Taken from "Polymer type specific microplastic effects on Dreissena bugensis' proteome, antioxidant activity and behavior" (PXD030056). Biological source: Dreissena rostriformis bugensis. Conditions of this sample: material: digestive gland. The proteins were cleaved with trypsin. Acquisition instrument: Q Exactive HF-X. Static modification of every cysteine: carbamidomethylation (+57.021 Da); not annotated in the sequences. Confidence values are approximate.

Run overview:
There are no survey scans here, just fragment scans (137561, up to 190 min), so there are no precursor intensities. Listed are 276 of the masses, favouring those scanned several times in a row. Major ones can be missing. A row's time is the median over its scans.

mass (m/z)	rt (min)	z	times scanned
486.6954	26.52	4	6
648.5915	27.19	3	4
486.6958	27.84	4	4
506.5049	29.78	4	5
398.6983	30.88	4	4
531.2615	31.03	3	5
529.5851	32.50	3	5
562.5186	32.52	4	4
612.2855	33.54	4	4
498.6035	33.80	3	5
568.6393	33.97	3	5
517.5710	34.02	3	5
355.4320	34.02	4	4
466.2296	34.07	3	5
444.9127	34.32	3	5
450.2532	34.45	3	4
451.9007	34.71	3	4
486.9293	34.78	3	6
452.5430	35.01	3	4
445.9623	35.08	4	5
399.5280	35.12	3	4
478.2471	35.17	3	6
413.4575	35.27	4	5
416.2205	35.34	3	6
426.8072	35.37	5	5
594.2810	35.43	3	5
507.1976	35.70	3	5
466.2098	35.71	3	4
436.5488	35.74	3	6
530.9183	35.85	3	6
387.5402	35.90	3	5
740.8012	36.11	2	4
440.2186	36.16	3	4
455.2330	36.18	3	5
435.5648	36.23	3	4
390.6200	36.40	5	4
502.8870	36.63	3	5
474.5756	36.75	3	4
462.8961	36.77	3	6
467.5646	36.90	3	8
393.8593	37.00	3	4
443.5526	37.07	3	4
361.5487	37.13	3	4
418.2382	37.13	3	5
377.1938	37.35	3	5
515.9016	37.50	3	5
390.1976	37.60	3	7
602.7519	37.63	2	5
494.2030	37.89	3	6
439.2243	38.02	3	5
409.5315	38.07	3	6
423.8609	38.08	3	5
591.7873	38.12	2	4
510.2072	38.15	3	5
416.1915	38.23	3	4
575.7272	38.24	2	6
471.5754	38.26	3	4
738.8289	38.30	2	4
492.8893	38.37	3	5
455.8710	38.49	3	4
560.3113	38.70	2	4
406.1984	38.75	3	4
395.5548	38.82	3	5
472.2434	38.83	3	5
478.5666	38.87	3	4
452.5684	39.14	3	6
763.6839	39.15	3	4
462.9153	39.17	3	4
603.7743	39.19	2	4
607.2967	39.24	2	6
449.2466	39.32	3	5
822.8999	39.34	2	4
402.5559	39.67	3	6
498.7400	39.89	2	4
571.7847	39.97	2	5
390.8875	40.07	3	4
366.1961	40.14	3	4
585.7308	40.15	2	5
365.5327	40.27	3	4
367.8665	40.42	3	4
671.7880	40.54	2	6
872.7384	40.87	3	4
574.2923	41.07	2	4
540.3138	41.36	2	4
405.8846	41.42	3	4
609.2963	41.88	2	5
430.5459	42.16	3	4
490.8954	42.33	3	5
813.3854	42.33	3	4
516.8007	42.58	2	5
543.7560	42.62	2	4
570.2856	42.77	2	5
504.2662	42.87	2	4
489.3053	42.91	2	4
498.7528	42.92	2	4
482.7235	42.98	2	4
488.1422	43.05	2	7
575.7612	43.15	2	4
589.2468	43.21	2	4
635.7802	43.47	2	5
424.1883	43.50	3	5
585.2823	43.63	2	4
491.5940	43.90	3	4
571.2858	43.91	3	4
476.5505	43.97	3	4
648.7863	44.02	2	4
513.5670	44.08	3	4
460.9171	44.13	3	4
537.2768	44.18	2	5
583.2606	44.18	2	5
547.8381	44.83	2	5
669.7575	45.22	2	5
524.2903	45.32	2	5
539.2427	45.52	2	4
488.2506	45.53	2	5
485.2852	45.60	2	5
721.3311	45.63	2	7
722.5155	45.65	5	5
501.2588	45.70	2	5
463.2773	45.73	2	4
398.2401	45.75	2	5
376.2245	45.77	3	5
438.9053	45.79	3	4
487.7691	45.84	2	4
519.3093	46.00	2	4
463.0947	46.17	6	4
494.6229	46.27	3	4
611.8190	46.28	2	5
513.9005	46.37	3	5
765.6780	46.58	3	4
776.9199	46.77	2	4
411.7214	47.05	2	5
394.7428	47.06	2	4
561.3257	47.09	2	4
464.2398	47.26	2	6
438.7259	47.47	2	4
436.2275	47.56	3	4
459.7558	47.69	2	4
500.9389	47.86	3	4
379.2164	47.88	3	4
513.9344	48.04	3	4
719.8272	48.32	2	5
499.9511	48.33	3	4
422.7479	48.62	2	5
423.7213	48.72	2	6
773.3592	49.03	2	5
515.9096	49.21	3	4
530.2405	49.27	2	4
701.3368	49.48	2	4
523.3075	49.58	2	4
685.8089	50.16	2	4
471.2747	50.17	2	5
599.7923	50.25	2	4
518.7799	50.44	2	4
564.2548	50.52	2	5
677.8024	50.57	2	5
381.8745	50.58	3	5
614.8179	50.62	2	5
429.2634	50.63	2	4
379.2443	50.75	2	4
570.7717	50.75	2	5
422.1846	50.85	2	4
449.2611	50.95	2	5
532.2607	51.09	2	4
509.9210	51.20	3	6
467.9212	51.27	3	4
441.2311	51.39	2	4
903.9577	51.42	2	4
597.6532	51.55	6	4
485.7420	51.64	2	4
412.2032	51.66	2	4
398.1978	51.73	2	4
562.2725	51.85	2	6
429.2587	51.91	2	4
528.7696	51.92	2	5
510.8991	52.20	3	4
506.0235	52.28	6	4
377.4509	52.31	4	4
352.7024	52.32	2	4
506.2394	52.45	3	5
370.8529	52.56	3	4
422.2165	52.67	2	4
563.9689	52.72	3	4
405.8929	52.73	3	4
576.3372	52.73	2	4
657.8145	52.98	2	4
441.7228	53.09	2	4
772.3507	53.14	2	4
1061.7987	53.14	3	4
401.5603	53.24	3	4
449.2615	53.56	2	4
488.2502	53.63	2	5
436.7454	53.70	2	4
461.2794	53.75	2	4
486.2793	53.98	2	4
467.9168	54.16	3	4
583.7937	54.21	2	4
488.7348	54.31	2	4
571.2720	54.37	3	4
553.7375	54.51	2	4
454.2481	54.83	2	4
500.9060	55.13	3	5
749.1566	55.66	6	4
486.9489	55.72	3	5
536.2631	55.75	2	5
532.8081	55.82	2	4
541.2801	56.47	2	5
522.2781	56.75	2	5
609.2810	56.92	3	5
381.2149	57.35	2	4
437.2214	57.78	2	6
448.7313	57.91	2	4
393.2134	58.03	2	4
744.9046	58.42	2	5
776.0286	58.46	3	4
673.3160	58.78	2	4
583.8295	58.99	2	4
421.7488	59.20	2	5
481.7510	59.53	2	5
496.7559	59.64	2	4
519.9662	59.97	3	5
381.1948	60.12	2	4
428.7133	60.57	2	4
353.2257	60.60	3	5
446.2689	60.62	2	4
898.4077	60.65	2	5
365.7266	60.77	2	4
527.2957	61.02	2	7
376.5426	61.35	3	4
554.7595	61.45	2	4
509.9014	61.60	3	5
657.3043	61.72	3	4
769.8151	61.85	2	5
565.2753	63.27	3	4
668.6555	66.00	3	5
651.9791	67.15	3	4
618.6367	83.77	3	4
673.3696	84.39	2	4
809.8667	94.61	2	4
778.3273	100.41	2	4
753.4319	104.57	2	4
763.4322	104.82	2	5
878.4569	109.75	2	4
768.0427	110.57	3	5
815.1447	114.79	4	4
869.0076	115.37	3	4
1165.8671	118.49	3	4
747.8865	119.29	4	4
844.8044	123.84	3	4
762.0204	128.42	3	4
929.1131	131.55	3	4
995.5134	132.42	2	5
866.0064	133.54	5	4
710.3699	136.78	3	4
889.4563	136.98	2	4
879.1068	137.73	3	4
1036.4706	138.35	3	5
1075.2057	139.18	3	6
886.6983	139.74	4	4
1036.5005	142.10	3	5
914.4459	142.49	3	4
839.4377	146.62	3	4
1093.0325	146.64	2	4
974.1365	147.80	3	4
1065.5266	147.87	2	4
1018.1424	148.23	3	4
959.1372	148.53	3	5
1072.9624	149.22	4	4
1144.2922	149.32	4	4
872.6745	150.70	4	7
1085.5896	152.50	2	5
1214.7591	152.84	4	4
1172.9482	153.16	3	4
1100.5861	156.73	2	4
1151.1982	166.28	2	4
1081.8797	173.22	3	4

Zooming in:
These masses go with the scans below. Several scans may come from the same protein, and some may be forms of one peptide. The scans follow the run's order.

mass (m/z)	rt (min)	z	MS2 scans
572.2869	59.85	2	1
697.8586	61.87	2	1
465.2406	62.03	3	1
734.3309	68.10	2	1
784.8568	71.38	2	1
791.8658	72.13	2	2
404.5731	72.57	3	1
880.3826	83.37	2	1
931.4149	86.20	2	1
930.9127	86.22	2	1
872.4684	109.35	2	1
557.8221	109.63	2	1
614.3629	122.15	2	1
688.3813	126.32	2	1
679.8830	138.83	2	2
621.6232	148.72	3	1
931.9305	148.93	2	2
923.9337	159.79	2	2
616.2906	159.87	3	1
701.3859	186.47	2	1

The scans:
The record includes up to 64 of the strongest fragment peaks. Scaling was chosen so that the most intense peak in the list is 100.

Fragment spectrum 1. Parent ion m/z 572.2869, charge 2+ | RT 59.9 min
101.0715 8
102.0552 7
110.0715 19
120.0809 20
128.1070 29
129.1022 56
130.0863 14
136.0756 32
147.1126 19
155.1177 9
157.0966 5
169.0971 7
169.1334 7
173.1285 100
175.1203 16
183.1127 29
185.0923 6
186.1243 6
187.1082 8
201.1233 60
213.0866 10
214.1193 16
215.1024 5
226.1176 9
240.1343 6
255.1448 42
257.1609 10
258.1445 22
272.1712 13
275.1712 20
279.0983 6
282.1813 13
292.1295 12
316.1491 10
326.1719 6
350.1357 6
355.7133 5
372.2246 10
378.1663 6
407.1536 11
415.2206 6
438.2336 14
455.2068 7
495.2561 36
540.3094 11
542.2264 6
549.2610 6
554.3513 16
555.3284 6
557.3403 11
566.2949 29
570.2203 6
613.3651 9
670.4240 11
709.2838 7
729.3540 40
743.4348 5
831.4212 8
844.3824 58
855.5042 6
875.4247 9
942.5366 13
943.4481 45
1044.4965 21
Marked peaks:
101.0715  Imm-Q
129.1022  y1-H2O
130.0863  y1-NH3
136.0756  Imm-Y
147.1126  y1
173.1285  a2
183.1127  b2-H2O
187.1082  internal VD-CO
201.1233  b2
215.1024  internal VD
257.1609  y2-H2O
258.1445  y2-NH3
275.1712  y2
279.0983  internal DY
282.1813  b3-H2O
292.1295  internal YQ
316.1491  internal TVD
350.1357  internal DYA
378.1663  internal VDY
407.1536  internal DYAG
415.2206  b4
438.2336  y3
495.2561  y4
549.2610  y5-NH3
566.2949  y5
729.3540  y6
844.3824  y7
943.4481  y8
1044.4965  y9
Candidate sequences:
#1 VTVDYAGYQK, probability 99%
Protein: N-acetyltransferase domain-containing protein (DPMN_172686, A0A9D4E2R4, Dreissena polymorpha)

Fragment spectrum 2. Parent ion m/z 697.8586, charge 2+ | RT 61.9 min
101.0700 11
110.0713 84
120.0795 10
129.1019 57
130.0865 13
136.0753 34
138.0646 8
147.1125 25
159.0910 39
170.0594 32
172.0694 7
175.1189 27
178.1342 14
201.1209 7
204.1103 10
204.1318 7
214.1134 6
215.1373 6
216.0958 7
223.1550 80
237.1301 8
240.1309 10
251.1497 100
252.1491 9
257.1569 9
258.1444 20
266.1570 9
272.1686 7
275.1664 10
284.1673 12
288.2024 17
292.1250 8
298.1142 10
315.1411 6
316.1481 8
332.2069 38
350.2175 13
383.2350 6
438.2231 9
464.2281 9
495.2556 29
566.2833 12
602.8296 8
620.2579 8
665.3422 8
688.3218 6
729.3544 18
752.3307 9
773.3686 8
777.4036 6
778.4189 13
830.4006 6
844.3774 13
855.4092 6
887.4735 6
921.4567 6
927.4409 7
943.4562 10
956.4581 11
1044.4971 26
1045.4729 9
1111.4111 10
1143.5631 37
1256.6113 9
Marked peaks:
101.0700  Imm-Q
110.0713  Imm-H
129.1019  y1-H2O
130.0865  y1-NH3
136.0753  Imm-Y
147.1125  y1
201.1209  internal VT
223.1550  a2
251.1497  b2
258.1444  y2-NH3
316.1481  internal TVD
332.2069  b3-H2O
350.2175  b3
495.2556  y4
729.3544  y6
844.3774  y7
943.4562  y8
1044.4971  y9
1143.5631  y10
Candidate sequences:
#1 HLVTVDYAGYQK picked at isotope +1, probability 99%
Protein: N-acetyltransferase domain-containing protein (DPMN_172686, A0A9D4E2R4, Dreissena polymorpha)

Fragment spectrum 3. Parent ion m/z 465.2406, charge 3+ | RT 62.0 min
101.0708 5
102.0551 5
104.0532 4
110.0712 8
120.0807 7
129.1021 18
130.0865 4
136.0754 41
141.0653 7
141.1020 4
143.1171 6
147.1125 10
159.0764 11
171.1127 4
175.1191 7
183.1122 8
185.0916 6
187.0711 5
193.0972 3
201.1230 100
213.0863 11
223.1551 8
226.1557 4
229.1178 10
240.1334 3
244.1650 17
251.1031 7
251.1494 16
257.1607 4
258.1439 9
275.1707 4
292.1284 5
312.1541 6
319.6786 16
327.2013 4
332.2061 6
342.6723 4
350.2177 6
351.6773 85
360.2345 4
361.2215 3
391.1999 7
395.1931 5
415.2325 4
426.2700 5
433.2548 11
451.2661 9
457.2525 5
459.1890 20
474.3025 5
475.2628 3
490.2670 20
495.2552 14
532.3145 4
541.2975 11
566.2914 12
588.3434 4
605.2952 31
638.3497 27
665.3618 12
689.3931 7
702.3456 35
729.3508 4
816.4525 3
Relative to scan 1, this peptide measures about 250.14 Da heavier. The peaks in common include scan 1's y1, y2, y4, y5 and y6. Moved by the same mass: that scan's b2 to 451.2661 (b4 here), b4 to 665.3618 (b6 here).
Marked peaks:
101.0708  Imm-Q
110.0712  Imm-H
129.1021  y1-H2O
130.0865  y1-NH3
136.0754  Imm-Y
147.1125  y1
223.1551  a2
251.1494  b2
257.1607  y2-H2O
258.1439  y2-NH3
275.1707  y2
292.1284  internal YAG
332.2061  b3-H2O
350.2177  b3
433.2548  b4-H2O
451.2661  b4
495.2552  y4
566.2914  y5
665.3618  b6
729.3508  y6
Candidate sequences:
#1 HLVTVDYAGYQK, probability 99%
Protein: N-acetyltransferase domain-containing protein (DPMN_172686, A0A9D4E2R4, Dreissena polymorpha)

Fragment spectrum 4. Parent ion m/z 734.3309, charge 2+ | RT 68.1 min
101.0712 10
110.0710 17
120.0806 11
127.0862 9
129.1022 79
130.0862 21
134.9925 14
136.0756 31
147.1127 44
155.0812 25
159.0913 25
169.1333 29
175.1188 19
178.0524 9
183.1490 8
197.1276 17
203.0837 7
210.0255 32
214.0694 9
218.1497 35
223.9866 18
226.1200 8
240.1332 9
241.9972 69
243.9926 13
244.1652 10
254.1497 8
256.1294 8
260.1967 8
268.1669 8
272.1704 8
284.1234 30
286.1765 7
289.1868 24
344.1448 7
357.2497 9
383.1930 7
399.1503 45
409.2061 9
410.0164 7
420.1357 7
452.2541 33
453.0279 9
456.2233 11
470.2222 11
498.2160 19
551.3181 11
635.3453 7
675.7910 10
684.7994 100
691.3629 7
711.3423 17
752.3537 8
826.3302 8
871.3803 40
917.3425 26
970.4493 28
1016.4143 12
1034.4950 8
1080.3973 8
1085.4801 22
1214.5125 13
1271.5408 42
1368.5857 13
Marked peaks:
127.0862  internal PG-CO
129.1022  y1-H2O
130.0862  y1-NH3
136.0756  Imm-Y
147.1127  y1
155.0812  internal PG
169.1333  a2
197.1276  b2
218.1497  y2
254.1497  b3
284.1234  internal PGE
289.1868  y3
344.1448  internal EDV
383.1930  b4
399.1503  internal PGED
420.1357  internal VCC
452.2541  y4
470.2222  a5
498.2160  b5
551.3181  y5
675.7910  y12-H2O(2+)
684.7994  y12(2+)
711.3423  y6
871.3803  y7
917.3425  b8
970.4493  y8
1016.4143  b9
1085.4801  y9
1214.5125  y10
1271.5408  y11
1368.5857  y12
Candidate sequences:
#1 VPGEDVCCVYAAK, probability 99%
Protein: N-acetyltransferase domain-containing protein (DPMN_172686, A0A9D4E2R4, Dreissena polymorpha)

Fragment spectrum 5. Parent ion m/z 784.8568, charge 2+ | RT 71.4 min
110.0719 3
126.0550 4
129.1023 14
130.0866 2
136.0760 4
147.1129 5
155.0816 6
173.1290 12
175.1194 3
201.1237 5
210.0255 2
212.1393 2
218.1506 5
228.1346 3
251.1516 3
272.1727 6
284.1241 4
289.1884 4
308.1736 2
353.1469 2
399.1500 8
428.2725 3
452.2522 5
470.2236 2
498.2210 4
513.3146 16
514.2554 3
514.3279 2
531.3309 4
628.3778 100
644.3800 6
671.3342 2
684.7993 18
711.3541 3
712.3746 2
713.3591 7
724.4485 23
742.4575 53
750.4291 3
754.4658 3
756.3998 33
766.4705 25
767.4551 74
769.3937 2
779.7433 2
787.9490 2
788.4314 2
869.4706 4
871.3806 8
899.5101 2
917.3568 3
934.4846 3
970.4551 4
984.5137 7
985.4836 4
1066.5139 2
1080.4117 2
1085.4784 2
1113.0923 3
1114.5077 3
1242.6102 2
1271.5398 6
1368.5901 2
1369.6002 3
Compared with scan 4, this peptide measures about 101.05 Da heavier. Recurring here: scan 4's y4, y6, y7, y8, y9, y11, y12 and y12(2+).
Marked peaks:
129.1023  y1-H2O
130.0866  y1-NH3
136.0760  Imm-Y
147.1129  y1
173.1290  a2
201.1237  b2
218.1506  y2
289.1884  y3
452.2522  y4
684.7993  y12(2+)
711.3541  y6
871.3806  y7
970.4551  y8
1085.4784  y9
1271.5398  y11
1368.5901  y12
1369.6002  y12 isotope
Candidate sequences:
#1 TVPGEDVCCVYAAK, probability 99%
Protein: N-acetyltransferase domain-containing protein (DPMN_172686, A0A9D4E2R4, Dreissena polymorpha)

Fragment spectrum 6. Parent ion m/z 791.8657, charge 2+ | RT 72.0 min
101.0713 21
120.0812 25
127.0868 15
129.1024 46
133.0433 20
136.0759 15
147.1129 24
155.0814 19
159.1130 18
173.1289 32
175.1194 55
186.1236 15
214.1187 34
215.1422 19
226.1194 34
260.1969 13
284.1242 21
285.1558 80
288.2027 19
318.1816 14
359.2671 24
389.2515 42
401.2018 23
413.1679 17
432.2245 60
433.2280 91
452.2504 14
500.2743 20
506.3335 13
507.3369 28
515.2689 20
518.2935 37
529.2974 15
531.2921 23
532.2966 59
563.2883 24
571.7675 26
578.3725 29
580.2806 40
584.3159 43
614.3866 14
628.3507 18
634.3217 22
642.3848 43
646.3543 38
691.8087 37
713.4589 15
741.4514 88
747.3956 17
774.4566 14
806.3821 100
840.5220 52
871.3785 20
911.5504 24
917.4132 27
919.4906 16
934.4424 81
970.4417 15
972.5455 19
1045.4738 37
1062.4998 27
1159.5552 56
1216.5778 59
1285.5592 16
Marked peaks: none
Candidate sequences: none found

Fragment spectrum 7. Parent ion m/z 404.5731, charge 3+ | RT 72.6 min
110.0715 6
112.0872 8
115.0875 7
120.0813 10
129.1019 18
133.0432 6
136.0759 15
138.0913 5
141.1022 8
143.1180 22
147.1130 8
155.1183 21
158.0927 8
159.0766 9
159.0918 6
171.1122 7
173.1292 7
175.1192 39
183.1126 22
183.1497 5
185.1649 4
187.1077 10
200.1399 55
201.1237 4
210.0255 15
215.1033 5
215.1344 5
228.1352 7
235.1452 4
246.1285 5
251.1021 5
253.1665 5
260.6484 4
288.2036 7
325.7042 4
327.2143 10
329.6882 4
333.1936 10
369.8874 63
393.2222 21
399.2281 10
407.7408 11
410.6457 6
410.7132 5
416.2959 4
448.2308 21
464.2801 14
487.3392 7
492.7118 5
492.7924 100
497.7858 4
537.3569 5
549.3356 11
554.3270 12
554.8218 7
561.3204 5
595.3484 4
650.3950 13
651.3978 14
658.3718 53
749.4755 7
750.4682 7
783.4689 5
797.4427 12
Marked peaks:
112.0872  Imm-R-NH3
133.0432  Imm-C(cam)
143.1180  internal LG-CO
158.0927  y1-NH3
171.1122  internal LG
175.1192  y1
200.1399  a2
228.1352  b2
288.2036  y2
327.2143  internal GIR
329.6882  y5(2+)
399.2281  y6-NH3(2+)
407.7408  y6(2+)
448.2308  y3
464.2801  y7(2+)
492.7924  y8(2+)
549.3356  y9(2+)
561.3204  y4
651.3978  b6
658.3718  y5
797.4427  y6-NH3
Candidate sequences:
#1 NLGIRPICIR, probability 99%
Protein: N-acetyltransferase domain-containing protein (DPMN_172686, A0A9D4E2R4, Dreissena polymorpha)

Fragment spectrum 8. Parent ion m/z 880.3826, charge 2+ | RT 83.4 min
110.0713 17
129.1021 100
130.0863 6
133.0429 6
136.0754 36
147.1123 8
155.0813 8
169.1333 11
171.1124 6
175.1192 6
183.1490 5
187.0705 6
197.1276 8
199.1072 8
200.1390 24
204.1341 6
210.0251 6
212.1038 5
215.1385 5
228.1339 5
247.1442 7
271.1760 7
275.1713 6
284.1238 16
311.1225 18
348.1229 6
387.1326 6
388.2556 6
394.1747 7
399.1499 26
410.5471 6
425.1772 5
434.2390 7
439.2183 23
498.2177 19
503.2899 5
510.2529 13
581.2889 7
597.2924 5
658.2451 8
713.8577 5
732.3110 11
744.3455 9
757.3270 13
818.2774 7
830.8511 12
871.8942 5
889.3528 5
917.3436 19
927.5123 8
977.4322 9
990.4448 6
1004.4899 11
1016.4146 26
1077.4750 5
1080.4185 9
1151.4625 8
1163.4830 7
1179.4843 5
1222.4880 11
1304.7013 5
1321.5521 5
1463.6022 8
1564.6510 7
Compared with scan 4, the neutral mass is about 292.10 Da heavier. Recurring here: that scan's b2, b5, b8 and b9. Shifted by that mass: that scan's y1 to 439.2183 (y3 here), y2 to 510.2529 (y4 here), y3 to 581.2889 (y5 here), y4 to 744.3455 (y6 here), y7 to 1163.4830 (y9 here).
Marked peaks:
133.0429  Imm-C(cam)
136.0754  Imm-Y
169.1333  a2
197.1276  b2
271.1760  internal AAK
284.1238  internal PGE
311.1225  y2
399.1499  internal PGED
434.2390  internal YAAK
439.2183  y3
498.2177  b5
510.2529  y4
581.2889  y5
597.2924  b6
658.2451  internal PGEDVC
744.3455  y6
830.8511  y14(2+)
889.3528  a8
917.3436  b8
1016.4146  b9
1163.4830  y9
1179.4843  b10
1321.5521  b12
Candidate sequences:
#1 VPGEDVCCVYAAKYE, probability 99%
Protein: N-acetyltransferase domain-containing protein (DPMN_172686, A0A9D4E2R4, Dreissena polymorpha)

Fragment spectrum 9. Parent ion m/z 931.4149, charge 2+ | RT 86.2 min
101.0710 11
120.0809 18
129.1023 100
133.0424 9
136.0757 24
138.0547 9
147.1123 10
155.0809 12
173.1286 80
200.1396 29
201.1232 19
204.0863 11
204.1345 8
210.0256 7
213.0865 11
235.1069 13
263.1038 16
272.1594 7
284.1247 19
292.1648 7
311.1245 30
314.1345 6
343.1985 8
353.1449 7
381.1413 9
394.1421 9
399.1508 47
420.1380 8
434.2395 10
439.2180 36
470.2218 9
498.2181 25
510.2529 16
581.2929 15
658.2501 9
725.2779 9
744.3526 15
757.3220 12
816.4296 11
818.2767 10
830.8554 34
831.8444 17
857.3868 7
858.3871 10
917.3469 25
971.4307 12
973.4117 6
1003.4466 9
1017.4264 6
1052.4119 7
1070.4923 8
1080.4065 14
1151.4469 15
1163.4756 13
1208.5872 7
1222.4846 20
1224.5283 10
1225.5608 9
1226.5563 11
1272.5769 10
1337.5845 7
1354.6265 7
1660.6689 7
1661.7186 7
Marked peaks:
133.0424  Imm-C(cam)
136.0757  Imm-Y
173.1286  a2
201.1232  b2
284.1247  internal PGE
311.1245  y2
399.1508  internal PGED
420.1380  internal VCC
434.2395  internal YAAK
439.2180  y3
498.2181  internal PGEDV
510.2529  y4
581.2929  y5
658.2501  internal PGEDVC
744.3526  y6
830.8554  y14(2+)
857.3868  b15(2+)
1003.4466  y8
1163.4756  y9
1660.6689  y14
Candidate sequences:
#1 TVPGEDVCCVYAAKYE picked at isotope +1, probability 99%
Protein: N-acetyltransferase domain-containing protein (DPMN_172686, A0A9D4E2R4, Dreissena polymorpha)

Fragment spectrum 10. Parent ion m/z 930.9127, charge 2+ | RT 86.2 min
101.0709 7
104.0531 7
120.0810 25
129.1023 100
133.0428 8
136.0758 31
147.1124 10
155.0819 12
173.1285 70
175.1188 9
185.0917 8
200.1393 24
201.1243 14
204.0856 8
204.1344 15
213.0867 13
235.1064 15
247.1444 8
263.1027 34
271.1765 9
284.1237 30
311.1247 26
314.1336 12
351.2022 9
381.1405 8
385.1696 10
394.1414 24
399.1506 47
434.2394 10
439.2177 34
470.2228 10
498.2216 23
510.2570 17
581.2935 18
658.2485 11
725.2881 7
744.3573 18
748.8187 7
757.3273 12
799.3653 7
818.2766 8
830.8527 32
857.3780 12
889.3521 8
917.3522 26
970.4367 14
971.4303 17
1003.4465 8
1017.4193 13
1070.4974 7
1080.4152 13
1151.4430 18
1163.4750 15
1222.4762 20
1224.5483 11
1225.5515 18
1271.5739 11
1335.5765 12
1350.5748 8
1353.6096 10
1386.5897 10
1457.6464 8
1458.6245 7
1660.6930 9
Against scan 8, this peptide measures about 101.06 Da heavier. Recurring here: that scan's y2, y3, y4, y5, y6, y9 and y14(2+).
Marked peaks:
133.0428  Imm-C(cam)
136.0758  Imm-Y
173.1285  a2
201.1243  b2
271.1765  internal AAK
284.1237  internal PGE
311.1247  y2
399.1506  internal PGED
434.2394  internal YAAK
439.2177  y3
498.2216  internal PGEDV
510.2570  y4
581.2935  y5
658.2485  internal PGEDVC
744.3573  y6
830.8527  y14(2+)
857.3780  b15(2+)
1003.4465  y8
1163.4750  y9
1660.6930  y14
Candidate sequences:
#1 TVPGEDVCCVYAAKYE, probability 99%
Protein: N-acetyltransferase domain-containing protein (DPMN_172686, A0A9D4E2R4, Dreissena polymorpha)

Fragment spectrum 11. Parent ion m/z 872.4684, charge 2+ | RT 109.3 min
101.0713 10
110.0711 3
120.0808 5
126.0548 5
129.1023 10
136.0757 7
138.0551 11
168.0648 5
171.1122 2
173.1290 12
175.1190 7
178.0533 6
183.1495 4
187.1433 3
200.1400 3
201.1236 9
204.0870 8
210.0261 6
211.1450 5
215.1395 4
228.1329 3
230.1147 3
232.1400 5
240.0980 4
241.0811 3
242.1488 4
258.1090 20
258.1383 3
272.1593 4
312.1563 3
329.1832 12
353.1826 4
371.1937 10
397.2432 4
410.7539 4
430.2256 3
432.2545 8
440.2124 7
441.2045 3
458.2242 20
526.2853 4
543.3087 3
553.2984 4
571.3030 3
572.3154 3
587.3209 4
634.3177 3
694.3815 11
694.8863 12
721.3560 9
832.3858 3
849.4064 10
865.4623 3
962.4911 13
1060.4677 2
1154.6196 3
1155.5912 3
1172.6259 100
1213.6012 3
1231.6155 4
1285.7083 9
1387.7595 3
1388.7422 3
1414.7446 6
Marked peaks:
101.0713  Imm-Q
120.0808  Imm-F
129.1023  y1-H2O
136.0757  Imm-Y
171.1122  b2
200.1400  a3
228.1329  b3
272.1593  internal IGT
329.1832  b4
430.2256  a5
440.2124  b5-H2O
458.2242  b5
543.3087  a6
553.2984  b6-H2O
571.3030  b6
1154.6196  y9-H2O
1155.5912  y9-NH3
1172.6259  y9
1285.7083  y10
1414.7446  y11
Candidate sequences:
#1 GIGTELVEFYIQFVK picked at isotope +1, probability 65%
Protein: N-acetyltransferase domain-containing protein (DPMN_172686, A0A9D4E2R4, Dreissena polymorpha), if the peptide is right

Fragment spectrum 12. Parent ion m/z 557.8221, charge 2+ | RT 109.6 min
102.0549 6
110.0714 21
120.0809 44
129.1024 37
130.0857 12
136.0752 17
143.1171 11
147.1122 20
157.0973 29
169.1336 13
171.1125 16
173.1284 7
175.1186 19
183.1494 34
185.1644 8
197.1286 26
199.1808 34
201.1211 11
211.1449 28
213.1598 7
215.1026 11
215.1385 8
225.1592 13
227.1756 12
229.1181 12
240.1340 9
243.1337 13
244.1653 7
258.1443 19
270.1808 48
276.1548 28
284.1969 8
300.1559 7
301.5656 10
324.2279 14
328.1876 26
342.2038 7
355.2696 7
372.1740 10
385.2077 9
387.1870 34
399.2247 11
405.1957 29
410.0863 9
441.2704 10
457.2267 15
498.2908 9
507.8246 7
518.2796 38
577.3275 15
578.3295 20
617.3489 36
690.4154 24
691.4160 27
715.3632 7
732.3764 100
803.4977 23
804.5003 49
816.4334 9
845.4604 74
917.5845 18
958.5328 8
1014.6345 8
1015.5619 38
Marked peaks:
102.0549  Imm-E
129.1024  a2
130.0857  y1-NH3
147.1122  y1
157.0973  b2
258.1443  y2-H2O
270.1808  b3
276.1548  y2
284.1969  internal GLI
342.2038  internal LID
399.2247  internal GLID
457.2267  internal DIID
498.2908  b5
617.3489  y5
732.3764  y6
845.4604  y7
1015.5619  y9
Candidate sequences:
#1 VGLIDIIDEK, probability 99%
Protein: N-acetyltransferase domain-containing protein (DPMN_172686, A0A9D4E2R4, Dreissena polymorpha)

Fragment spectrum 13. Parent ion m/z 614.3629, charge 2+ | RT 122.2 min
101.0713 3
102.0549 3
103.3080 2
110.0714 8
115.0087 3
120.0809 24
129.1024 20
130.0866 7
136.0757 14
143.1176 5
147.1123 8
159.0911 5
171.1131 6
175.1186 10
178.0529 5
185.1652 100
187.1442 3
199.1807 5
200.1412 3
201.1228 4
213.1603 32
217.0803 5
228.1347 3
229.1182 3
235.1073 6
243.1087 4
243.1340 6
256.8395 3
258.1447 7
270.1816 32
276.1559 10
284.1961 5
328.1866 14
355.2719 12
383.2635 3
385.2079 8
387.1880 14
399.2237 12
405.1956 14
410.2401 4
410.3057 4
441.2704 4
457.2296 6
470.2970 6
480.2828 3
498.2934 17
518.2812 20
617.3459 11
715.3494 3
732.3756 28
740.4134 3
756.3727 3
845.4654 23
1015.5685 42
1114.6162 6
Relative to scan 12, the neutral mass is about 113.08 Da heavier. Recurring here: that scan's y1, y2, y5, y6, y7 and y9. Shifted by that mass: scan 12's b2 to 270.1816 (b3 here), b3 to 383.2635 (b4 here).
Marked peaks:
102.0549  Imm-E
129.1024  y1-H2O
130.0866  y1-NH3
143.1176  internal GL-CO
147.1123  y1
171.1131  internal GL
185.1652  a2
201.1228  internal ID-CO
213.1603  b2
229.1182  internal ID
258.1447  y2-H2O
270.1816  b3
276.1559  y2
284.1961  internal GLI
355.2719  a4
383.2635  b4
399.2237  internal GLID
457.2296  internal DIID
617.3459  y5
715.3494  y6-NH3
732.3756  y6
845.4654  y7
1015.5685  y9
1114.6162  y10
Candidate sequences:
#1 LVGLIDIIDEK, probability 99%
Protein: N-acetyltransferase domain-containing protein (DPMN_172686, A0A9D4E2R4, Dreissena polymorpha)

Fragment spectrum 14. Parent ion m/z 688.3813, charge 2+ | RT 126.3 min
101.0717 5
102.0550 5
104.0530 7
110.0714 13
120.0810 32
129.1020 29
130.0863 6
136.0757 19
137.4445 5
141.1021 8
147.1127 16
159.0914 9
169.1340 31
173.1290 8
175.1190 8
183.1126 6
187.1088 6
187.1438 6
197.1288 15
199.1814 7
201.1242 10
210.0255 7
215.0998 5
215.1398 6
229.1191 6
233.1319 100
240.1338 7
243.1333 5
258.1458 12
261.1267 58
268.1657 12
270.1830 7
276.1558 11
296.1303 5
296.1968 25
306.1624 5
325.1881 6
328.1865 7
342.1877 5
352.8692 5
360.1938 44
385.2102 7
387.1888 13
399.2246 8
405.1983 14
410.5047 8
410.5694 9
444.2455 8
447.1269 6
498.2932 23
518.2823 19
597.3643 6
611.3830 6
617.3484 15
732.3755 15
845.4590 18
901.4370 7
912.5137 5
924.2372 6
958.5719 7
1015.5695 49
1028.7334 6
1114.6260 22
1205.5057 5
Marked peaks:
102.0550  Imm-E
104.0530  Imm-M
129.1020  y1-H2O
130.0863  y1-NH3
147.1127  y1
197.1288  b2-CH4SO
201.1242  internal ID-CO
229.1191  internal ID
233.1319  a2
258.1458  y2-H2O
261.1267  b2
270.1830  internal LVG
276.1558  y2
296.1968  b3-CH4SO
342.1877  b3-H2O
360.1938  b3
399.2246  internal GLID
617.3484  y5
732.3755  y6
845.4590  y7
1015.5695  y9
1114.6260  y10
Candidate sequences:
#1 M[Oxidation]LVGLIDIIDEK picked at isotope +1, probability 99%
Protein: N-acetyltransferase domain-containing protein (DPMN_172686, A0A9D4E2R4, Dreissena polymorpha)

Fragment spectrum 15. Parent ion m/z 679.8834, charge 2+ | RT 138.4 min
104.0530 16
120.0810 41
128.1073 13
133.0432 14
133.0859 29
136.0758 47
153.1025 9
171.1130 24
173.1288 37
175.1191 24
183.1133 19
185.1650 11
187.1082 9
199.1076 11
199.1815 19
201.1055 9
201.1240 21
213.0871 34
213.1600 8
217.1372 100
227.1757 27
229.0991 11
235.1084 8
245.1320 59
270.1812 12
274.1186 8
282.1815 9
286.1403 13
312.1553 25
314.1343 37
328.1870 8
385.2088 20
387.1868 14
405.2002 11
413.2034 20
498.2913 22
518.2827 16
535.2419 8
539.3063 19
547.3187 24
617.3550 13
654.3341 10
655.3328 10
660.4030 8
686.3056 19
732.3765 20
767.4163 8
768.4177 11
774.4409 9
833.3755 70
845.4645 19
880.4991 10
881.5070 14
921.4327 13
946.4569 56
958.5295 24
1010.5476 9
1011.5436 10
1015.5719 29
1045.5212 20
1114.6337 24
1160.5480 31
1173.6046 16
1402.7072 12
Relative to scan 13, the neutral mass is about 131.04 Da heavier. Shared peaks include scan 13's y5, y6, y7, y9 and y10.
Marked peaks:
104.0530  Imm-M
217.1372  a2
245.1320  b2
270.1812  internal LVG
617.3550  y5
732.3765  y6
845.4645  y7
958.5295  y8
1015.5719  y9
1114.6337  y10
Candidate sequences:
#1 MLVGLIDIIDEK, probability 99%
Protein: N-acetyltransferase domain-containing protein (DPMN_172686, A0A9D4E2R4, Dreissena polymorpha)

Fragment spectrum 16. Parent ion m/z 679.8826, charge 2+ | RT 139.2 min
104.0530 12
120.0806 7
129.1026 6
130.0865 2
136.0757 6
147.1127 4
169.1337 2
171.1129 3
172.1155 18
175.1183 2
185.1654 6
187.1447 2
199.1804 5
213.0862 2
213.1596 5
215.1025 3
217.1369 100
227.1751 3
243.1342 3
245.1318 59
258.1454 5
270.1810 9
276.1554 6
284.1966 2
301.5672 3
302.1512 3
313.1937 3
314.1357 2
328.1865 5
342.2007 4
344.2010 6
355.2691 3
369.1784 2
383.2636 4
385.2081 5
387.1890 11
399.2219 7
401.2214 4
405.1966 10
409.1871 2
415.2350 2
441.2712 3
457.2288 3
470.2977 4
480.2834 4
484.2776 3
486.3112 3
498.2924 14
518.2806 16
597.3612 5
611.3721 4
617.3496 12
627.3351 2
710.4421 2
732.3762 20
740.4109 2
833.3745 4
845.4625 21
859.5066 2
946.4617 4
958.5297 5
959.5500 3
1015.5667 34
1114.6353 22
Same precursor as scan 15. The peaks in common include scan 15's b2, y5, y6, y7, y9 and y10.
Marked peaks:
104.0530  Imm-M
129.1026  y1-H2O
130.0865  y1-NH3
147.1127  y1
171.1129  internal GL
185.1654  internal LV-CO
199.1804  internal LI-CO
213.1596  internal LV
217.1369  a2
227.1751  internal LI
245.1318  b2
258.1454  y2-H2O
270.1810  internal LVG
276.1554  y2
284.1966  internal GLI
342.2007  internal LID
344.2010  b3
383.2636  internal LVGL
399.2219  internal GLID
401.2214  b4
457.2288  internal DIID
617.3496  y5
732.3762  y6
845.4625  y7
1015.5667  y9
1114.6353  y10
Candidate sequences:
#1 MLVGLIDIIDEK, probability 99%
Protein: N-acetyltransferase domain-containing protein (DPMN_172686, A0A9D4E2R4, Dreissena polymorpha)

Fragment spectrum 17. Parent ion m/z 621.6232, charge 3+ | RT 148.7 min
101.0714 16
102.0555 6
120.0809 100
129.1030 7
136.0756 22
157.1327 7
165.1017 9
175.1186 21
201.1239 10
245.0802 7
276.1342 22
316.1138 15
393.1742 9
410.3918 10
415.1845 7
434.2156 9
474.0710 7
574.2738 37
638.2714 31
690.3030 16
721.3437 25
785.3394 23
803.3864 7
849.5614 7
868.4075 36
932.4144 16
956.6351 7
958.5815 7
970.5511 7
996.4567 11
Marked peaks:
101.0714  Imm-Q
102.0555  Imm-E
120.0809  Imm-F
175.1186  y1
276.1342  b2
316.1138  internal DEA
393.1742  y6(2+)
434.2156  y3
574.2738  y5-CH4SO
638.2714  y5
690.3030  b6
721.3437  y6-CH4SO
785.3394  y6
803.3864  b7
868.4075  y7-CH4SO
932.4144  y7
Candidate sequences:
#1 FQVDEAIQFFGM[Oxidation]CVR, probability 99%
Protein: N-acetyltransferase domain-containing protein (DPMN_172686, A0A9D4E2R4, Dreissena polymorpha)

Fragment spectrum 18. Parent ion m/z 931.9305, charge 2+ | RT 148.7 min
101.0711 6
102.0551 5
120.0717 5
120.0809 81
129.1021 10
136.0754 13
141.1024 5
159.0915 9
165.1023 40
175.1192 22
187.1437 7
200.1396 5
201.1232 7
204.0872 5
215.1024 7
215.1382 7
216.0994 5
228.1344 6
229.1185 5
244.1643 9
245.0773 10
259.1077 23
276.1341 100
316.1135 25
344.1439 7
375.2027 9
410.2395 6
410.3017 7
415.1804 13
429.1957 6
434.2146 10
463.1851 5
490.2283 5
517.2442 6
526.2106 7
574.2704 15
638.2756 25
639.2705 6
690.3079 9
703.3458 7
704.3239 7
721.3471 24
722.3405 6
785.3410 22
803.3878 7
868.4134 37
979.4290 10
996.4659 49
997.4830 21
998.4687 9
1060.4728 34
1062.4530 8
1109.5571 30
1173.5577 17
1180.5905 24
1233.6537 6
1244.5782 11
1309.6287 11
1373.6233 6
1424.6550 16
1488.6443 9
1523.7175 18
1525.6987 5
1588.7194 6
Same neutral mass as scan 17, at another charge and at about the same time. Recurring here: that scan's b2, b6, b7, y1, y3, y5 and y6.
Marked peaks:
101.0711  Imm-Q
102.0551  Imm-E
120.0809  Imm-F
175.1192  y1
200.1396  internal QV-CO
215.1024  internal VD
228.1344  internal QV
245.0773  internal DE
259.1077  b2-NH3
276.1341  b2
316.1135  internal DEA
344.1439  internal VDE
375.2027  b3
415.1804  internal VDEA
429.1957  internal DEAI
434.2146  y3
490.2283  b4
638.2756  y5
690.3079  b6
721.3471  y6-CH4SO
785.3410  y6
803.3878  b7
868.4134  y7-CH4SO
996.4659  y8-CH4SO
1060.4728  y8
1109.5571  y9-CH4SO
1173.5577  y9
1180.5905  y10-CH4SO
1244.5782  y10
1309.6287  y11-CH4SO
1373.6233  y11
1424.6550  y12-CH4SO
1488.6443  y12
1523.7175  y13-CH4SO
Candidate sequences:
#1 FQVDEAIQFFGM[Oxidation]CVR, probability 99%
Protein: N-acetyltransferase domain-containing protein (DPMN_172686, A0A9D4E2R4, Dreissena polymorpha)

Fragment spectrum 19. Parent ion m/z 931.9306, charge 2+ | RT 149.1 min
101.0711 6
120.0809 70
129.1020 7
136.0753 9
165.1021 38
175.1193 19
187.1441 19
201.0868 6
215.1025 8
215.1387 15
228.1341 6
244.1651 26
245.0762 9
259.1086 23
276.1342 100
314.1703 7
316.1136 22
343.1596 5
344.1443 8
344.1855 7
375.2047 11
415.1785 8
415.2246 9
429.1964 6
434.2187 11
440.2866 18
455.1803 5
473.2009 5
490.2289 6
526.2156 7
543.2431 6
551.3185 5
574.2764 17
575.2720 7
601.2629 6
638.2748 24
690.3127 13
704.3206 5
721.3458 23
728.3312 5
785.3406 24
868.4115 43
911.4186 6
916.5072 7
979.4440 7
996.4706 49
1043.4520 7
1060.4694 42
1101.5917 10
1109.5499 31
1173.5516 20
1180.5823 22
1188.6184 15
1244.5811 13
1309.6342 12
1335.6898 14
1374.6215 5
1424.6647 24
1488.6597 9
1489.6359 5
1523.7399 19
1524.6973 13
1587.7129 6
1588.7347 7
Same precursor as scan 18 and at about the same time. The peaks in common include that scan's y1, y3, y5, y6, y8, y9, y10 and y12.
Marked peaks:
101.0711  Imm-Q
120.0809  Imm-F
175.1193  y1
201.0868  internal EA
215.1025  internal VD
228.1341  internal QV
245.0762  internal DE
259.1086  b2-NH3
276.1342  b2
314.1703  internal EAI
316.1136  internal DEA
343.1596  internal QVD
344.1443  internal VDE
375.2047  b3
415.1785  internal VDEA
429.1964  internal DEAI
434.2187  y3
473.2009  b4-NH3
490.2289  b4
574.2764  y5-CH4SO
601.2629  b5-H2O
638.2748  y5
690.3127  b6
721.3458  y6-CH4SO
785.3406  y6
868.4115  y7-CH4SO
996.4706  y8-CH4SO
1043.4520  y8-NH3
1060.4694  y8
1109.5499  y9-CH4SO
1173.5516  y9
1244.5811  y10
1309.6342  y11-CH4SO
1424.6647  y12-CH4SO
1488.6597  y12
1523.7399  y13-CH4SO
1587.7129  y13
Candidate sequences:
#1 FQVDEAIQFFGM[Oxidation]CVR, probability 99%
Protein: N-acetyltransferase domain-containing protein (DPMN_172686, A0A9D4E2R4, Dreissena polymorpha)

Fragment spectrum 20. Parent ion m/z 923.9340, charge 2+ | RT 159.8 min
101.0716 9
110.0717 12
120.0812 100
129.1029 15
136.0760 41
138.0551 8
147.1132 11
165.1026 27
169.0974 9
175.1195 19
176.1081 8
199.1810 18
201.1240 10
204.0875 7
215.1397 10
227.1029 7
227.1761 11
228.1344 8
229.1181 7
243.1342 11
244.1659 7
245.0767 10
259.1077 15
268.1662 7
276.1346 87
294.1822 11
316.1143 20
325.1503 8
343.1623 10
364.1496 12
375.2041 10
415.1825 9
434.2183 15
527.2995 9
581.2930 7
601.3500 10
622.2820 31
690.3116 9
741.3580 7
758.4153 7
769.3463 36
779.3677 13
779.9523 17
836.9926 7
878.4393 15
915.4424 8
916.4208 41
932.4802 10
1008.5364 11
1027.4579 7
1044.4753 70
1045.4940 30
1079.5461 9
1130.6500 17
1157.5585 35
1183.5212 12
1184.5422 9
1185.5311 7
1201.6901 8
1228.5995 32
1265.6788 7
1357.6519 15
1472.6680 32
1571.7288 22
Compared with scan 18, the neutral mass is about 15.99 Da lighter. Recurring here: that scan's b2, b3, b6, y1 and y3. Shifted by that mass: that scan's y5 to 622.2820, y6 to 769.3463, y8 to 1044.4753, y9 to 1157.5585, y10 to 1228.5995.
Marked peaks:
101.0716  Imm-Q
120.0812  Imm-F
175.1195  y1
228.1344  internal QV
245.0767  internal DE
259.1077  b2-NH3
276.1346  b2
316.1143  internal DEA
343.1623  internal QVD
375.2041  b3
415.1825  internal VDEA
434.2183  y3
622.2820  y5
690.3116  b6
769.3463  y6
916.4208  y7
1027.4579  y8-NH3
1044.4753  y8
1157.5585  y9
1228.5995  y10
1357.6519  y11
1472.6680  y12
1571.7288  y13
Candidate sequences:
#1 FQVDEAIQFFGMCVR, probability 99%
Protein: N-acetyltransferase domain-containing protein (DPMN_172686, A0A9D4E2R4, Dreissena polymorpha)

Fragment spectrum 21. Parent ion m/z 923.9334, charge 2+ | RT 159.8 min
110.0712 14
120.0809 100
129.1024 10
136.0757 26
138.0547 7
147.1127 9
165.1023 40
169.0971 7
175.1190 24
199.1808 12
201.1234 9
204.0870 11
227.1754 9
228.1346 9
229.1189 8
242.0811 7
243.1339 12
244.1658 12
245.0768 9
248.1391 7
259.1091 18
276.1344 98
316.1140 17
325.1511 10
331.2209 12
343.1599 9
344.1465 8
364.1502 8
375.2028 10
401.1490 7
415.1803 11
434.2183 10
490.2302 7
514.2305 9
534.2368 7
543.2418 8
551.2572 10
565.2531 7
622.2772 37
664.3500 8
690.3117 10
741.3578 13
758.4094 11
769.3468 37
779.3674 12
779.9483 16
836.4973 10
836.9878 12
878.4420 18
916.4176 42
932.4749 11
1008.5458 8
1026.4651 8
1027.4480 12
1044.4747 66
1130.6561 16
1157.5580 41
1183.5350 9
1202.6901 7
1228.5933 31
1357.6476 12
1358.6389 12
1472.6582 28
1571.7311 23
The same precursor as scan 20 and at about the same time. Recurring here: that scan's y6, y7, y8, y9, y10, y11, y12 and y13.
Marked peaks:
120.0809  Imm-F
175.1190  y1
228.1346  internal QV
245.0768  internal DE
248.1391  a2
259.1091  b2-NH3
276.1344  b2
316.1140  internal DEA
343.1599  internal QVD
344.1465  internal VDE
375.2028  b3
415.1803  internal VDEA
434.2183  y3
490.2302  b4
514.2305  y8-NH3(2+)
565.2531  y4
622.2772  y5
690.3117  b6
769.3468  y6
916.4176  y7
1027.4480  y8-NH3
1044.4747  y8
1157.5580  y9
1228.5933  y10
1357.6476  y11
1472.6582  y12
1571.7311  y13
Candidate sequences:
#1 FQVDEAIQFFGMCVR, probability 99%
Protein: N-acetyltransferase domain-containing protein (DPMN_172686, A0A9D4E2R4, Dreissena polymorpha)

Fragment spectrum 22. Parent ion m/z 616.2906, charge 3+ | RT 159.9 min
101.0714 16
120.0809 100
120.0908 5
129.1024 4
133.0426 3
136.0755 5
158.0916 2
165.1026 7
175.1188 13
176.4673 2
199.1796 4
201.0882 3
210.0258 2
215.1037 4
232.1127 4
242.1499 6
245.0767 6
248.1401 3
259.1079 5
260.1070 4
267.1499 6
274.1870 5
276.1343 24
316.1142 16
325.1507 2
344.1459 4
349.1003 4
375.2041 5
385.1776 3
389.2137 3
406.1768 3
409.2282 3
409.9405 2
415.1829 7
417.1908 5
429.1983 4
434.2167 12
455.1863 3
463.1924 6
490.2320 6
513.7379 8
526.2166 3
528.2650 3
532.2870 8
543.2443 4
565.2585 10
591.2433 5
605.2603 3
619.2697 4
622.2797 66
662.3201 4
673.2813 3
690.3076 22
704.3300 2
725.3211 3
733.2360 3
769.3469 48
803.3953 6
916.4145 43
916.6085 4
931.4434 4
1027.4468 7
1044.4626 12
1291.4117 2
Same neutral mass as scan 21, in a different charge state and at about the same time. Shared peaks include that scan's b4, b6, y1, y3, y4, y5, y6 and y7.
Marked peaks:
101.0714  Imm-Q
120.0809  Imm-F
133.0426  Imm-C(cam)
158.0916  y1-NH3
175.1188  y1
201.0882  internal EA
215.1037  internal VD
232.1127  internal CV-CO
242.1499  internal IQ
245.0767  internal DE
248.1401  a2
259.1079  b2-NH3
260.1070  internal CV
274.1870  y2
276.1343  b2
316.1142  internal DEA
344.1459  internal VDE
349.1003  internal GMC
375.2041  b3
385.1776  y6(2+)
415.1829  internal VDEA
417.1908  y3-NH3
429.1983  internal DEAI
434.2167  y3
490.2320  b4
565.2585  y4
619.2697  b5
622.2797  y5
673.2813  b6-NH3
690.3076  b6
769.3469  y6
803.3953  b7
916.4145  y7
931.4434  b8
1027.4468  y8-NH3
Candidate sequences:
#1 FQVDEAIQFFGMCVR, probability 99%
Protein: N-acetyltransferase domain-containing protein (DPMN_172686, A0A9D4E2R4, Dreissena polymorpha)

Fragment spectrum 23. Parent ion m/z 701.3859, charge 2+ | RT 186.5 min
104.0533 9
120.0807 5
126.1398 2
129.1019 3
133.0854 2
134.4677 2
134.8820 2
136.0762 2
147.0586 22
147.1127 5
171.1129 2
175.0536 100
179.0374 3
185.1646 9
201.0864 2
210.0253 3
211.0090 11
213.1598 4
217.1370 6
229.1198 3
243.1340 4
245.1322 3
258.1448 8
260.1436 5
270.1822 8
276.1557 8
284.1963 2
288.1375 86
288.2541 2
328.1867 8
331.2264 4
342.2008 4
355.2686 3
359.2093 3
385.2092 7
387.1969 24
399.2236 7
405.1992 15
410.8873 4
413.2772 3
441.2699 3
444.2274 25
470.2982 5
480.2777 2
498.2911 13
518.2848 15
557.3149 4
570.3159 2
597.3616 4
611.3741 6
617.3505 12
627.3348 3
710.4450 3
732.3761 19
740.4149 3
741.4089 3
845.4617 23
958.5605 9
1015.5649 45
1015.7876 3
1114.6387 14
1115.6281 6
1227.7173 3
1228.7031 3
Against scan 15, this peptide measures about 43.00 Da heavier. Recurring here: scan 15's y5, y6, y7, y9 and y10. Shifted by that mass: that scan's b2 to 288.1375.
Marked peaks:
104.0533  Imm-M
129.1019  y1-H2O
147.0586  a1
147.1127  y1
171.1129  internal GL
175.0536  b1
185.1646  internal LV-CO
213.1598  internal LV
229.1198  internal ID
258.1448  y2-H2O
260.1436  a2
270.1822  internal LVG
276.1557  y2
284.1963  internal GLI
288.1375  b2
342.2008  internal LID
359.2093  a3
399.2236  internal GLID
444.2274  b4
557.3149  b5
617.3505  y5
732.3761  y6
845.4617  y7
1015.5649  y9
1114.6387  y10
1227.7173  y11
Candidate sequences:
#1 [Carbamyl]-MLVGLIDIIDEK, probability 90%
Protein: N-acetyltransferase domain-containing protein (DPMN_172686, A0A9D4E2R4, Dreissena polymorpha)

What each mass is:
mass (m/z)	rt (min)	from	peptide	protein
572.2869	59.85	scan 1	VTVDYAGYQK	N-acetyltransferase domain-containing protein (A0A9D4E2R4)
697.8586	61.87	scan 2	HLVTVDYAGYQK picked at isotope +1	N-acetyltransferase domain-containing protein (A0A9D4E2R4)
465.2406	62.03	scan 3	HLVTVDYAGYQK	N-acetyltransferase domain-containing protein (A0A9D4E2R4)
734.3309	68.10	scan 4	VPGEDVCCVYAAK	N-acetyltransferase domain-containing protein (A0A9D4E2R4)
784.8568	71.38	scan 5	TVPGEDVCCVYAAK	N-acetyltransferase domain-containing protein (A0A9D4E2R4)
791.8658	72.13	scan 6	not assigned	-
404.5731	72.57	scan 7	NLGIRPICIR	N-acetyltransferase domain-containing protein (A0A9D4E2R4)
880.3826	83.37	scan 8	VPGEDVCCVYAAKYE	N-acetyltransferase domain-containing protein (A0A9D4E2R4)
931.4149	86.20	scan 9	TVPGEDVCCVYAAKYE picked at isotope +1	N-acetyltransferase domain-containing protein (A0A9D4E2R4)
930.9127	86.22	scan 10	TVPGEDVCCVYAAKYE	N-acetyltransferase domain-containing protein (A0A9D4E2R4)
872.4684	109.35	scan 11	GIGTELVEFYIQFVK picked at isotope +1 (uncertain)	N-acetyltransferase domain-containing protein (A0A9D4E2R4), if the peptide is right
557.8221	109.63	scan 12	VGLIDIIDEK	N-acetyltransferase domain-containing protein (A0A9D4E2R4)
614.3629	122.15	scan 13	LVGLIDIIDEK	N-acetyltransferase domain-containing protein (A0A9D4E2R4)
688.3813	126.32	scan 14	M[Oxidation]LVGLIDIIDEK picked at isotope +1	N-acetyltransferase domain-containing protein (A0A9D4E2R4)
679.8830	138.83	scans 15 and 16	MLVGLIDIIDEK	N-acetyltransferase domain-containing protein (A0A9D4E2R4)
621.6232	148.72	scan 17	FQVDEAIQFFGM[Oxidation]CVR	N-acetyltransferase domain-containing protein (A0A9D4E2R4)
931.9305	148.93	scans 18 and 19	FQVDEAIQFFGM[Oxidation]CVR	N-acetyltransferase domain-containing protein (A0A9D4E2R4)
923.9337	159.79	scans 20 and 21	FQVDEAIQFFGMCVR	N-acetyltransferase domain-containing protein (A0A9D4E2R4)
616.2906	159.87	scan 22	FQVDEAIQFFGMCVR	N-acetyltransferase domain-containing protein (A0A9D4E2R4)
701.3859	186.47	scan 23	[Carbamyl]-MLVGLIDIIDEK	N-acetyltransferase domain-containing protein (A0A9D4E2R4)

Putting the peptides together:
- Scans 1, 2, 3, 4, 5, 7, 8, 9, 10, 12, 13, 14, 15, 16, 17, 18, 19, 20, 21, 22 and 23: 11 peptides of N-acetyltransferase domain-containing protein (DPMN_172686, A0A9D4E2R4, Dreissena polymorpha). These scans cover residues 81-92, 99-113, 135-144, 163-174 and 182-197 of its 197 residues. Scan 11 may belong here too.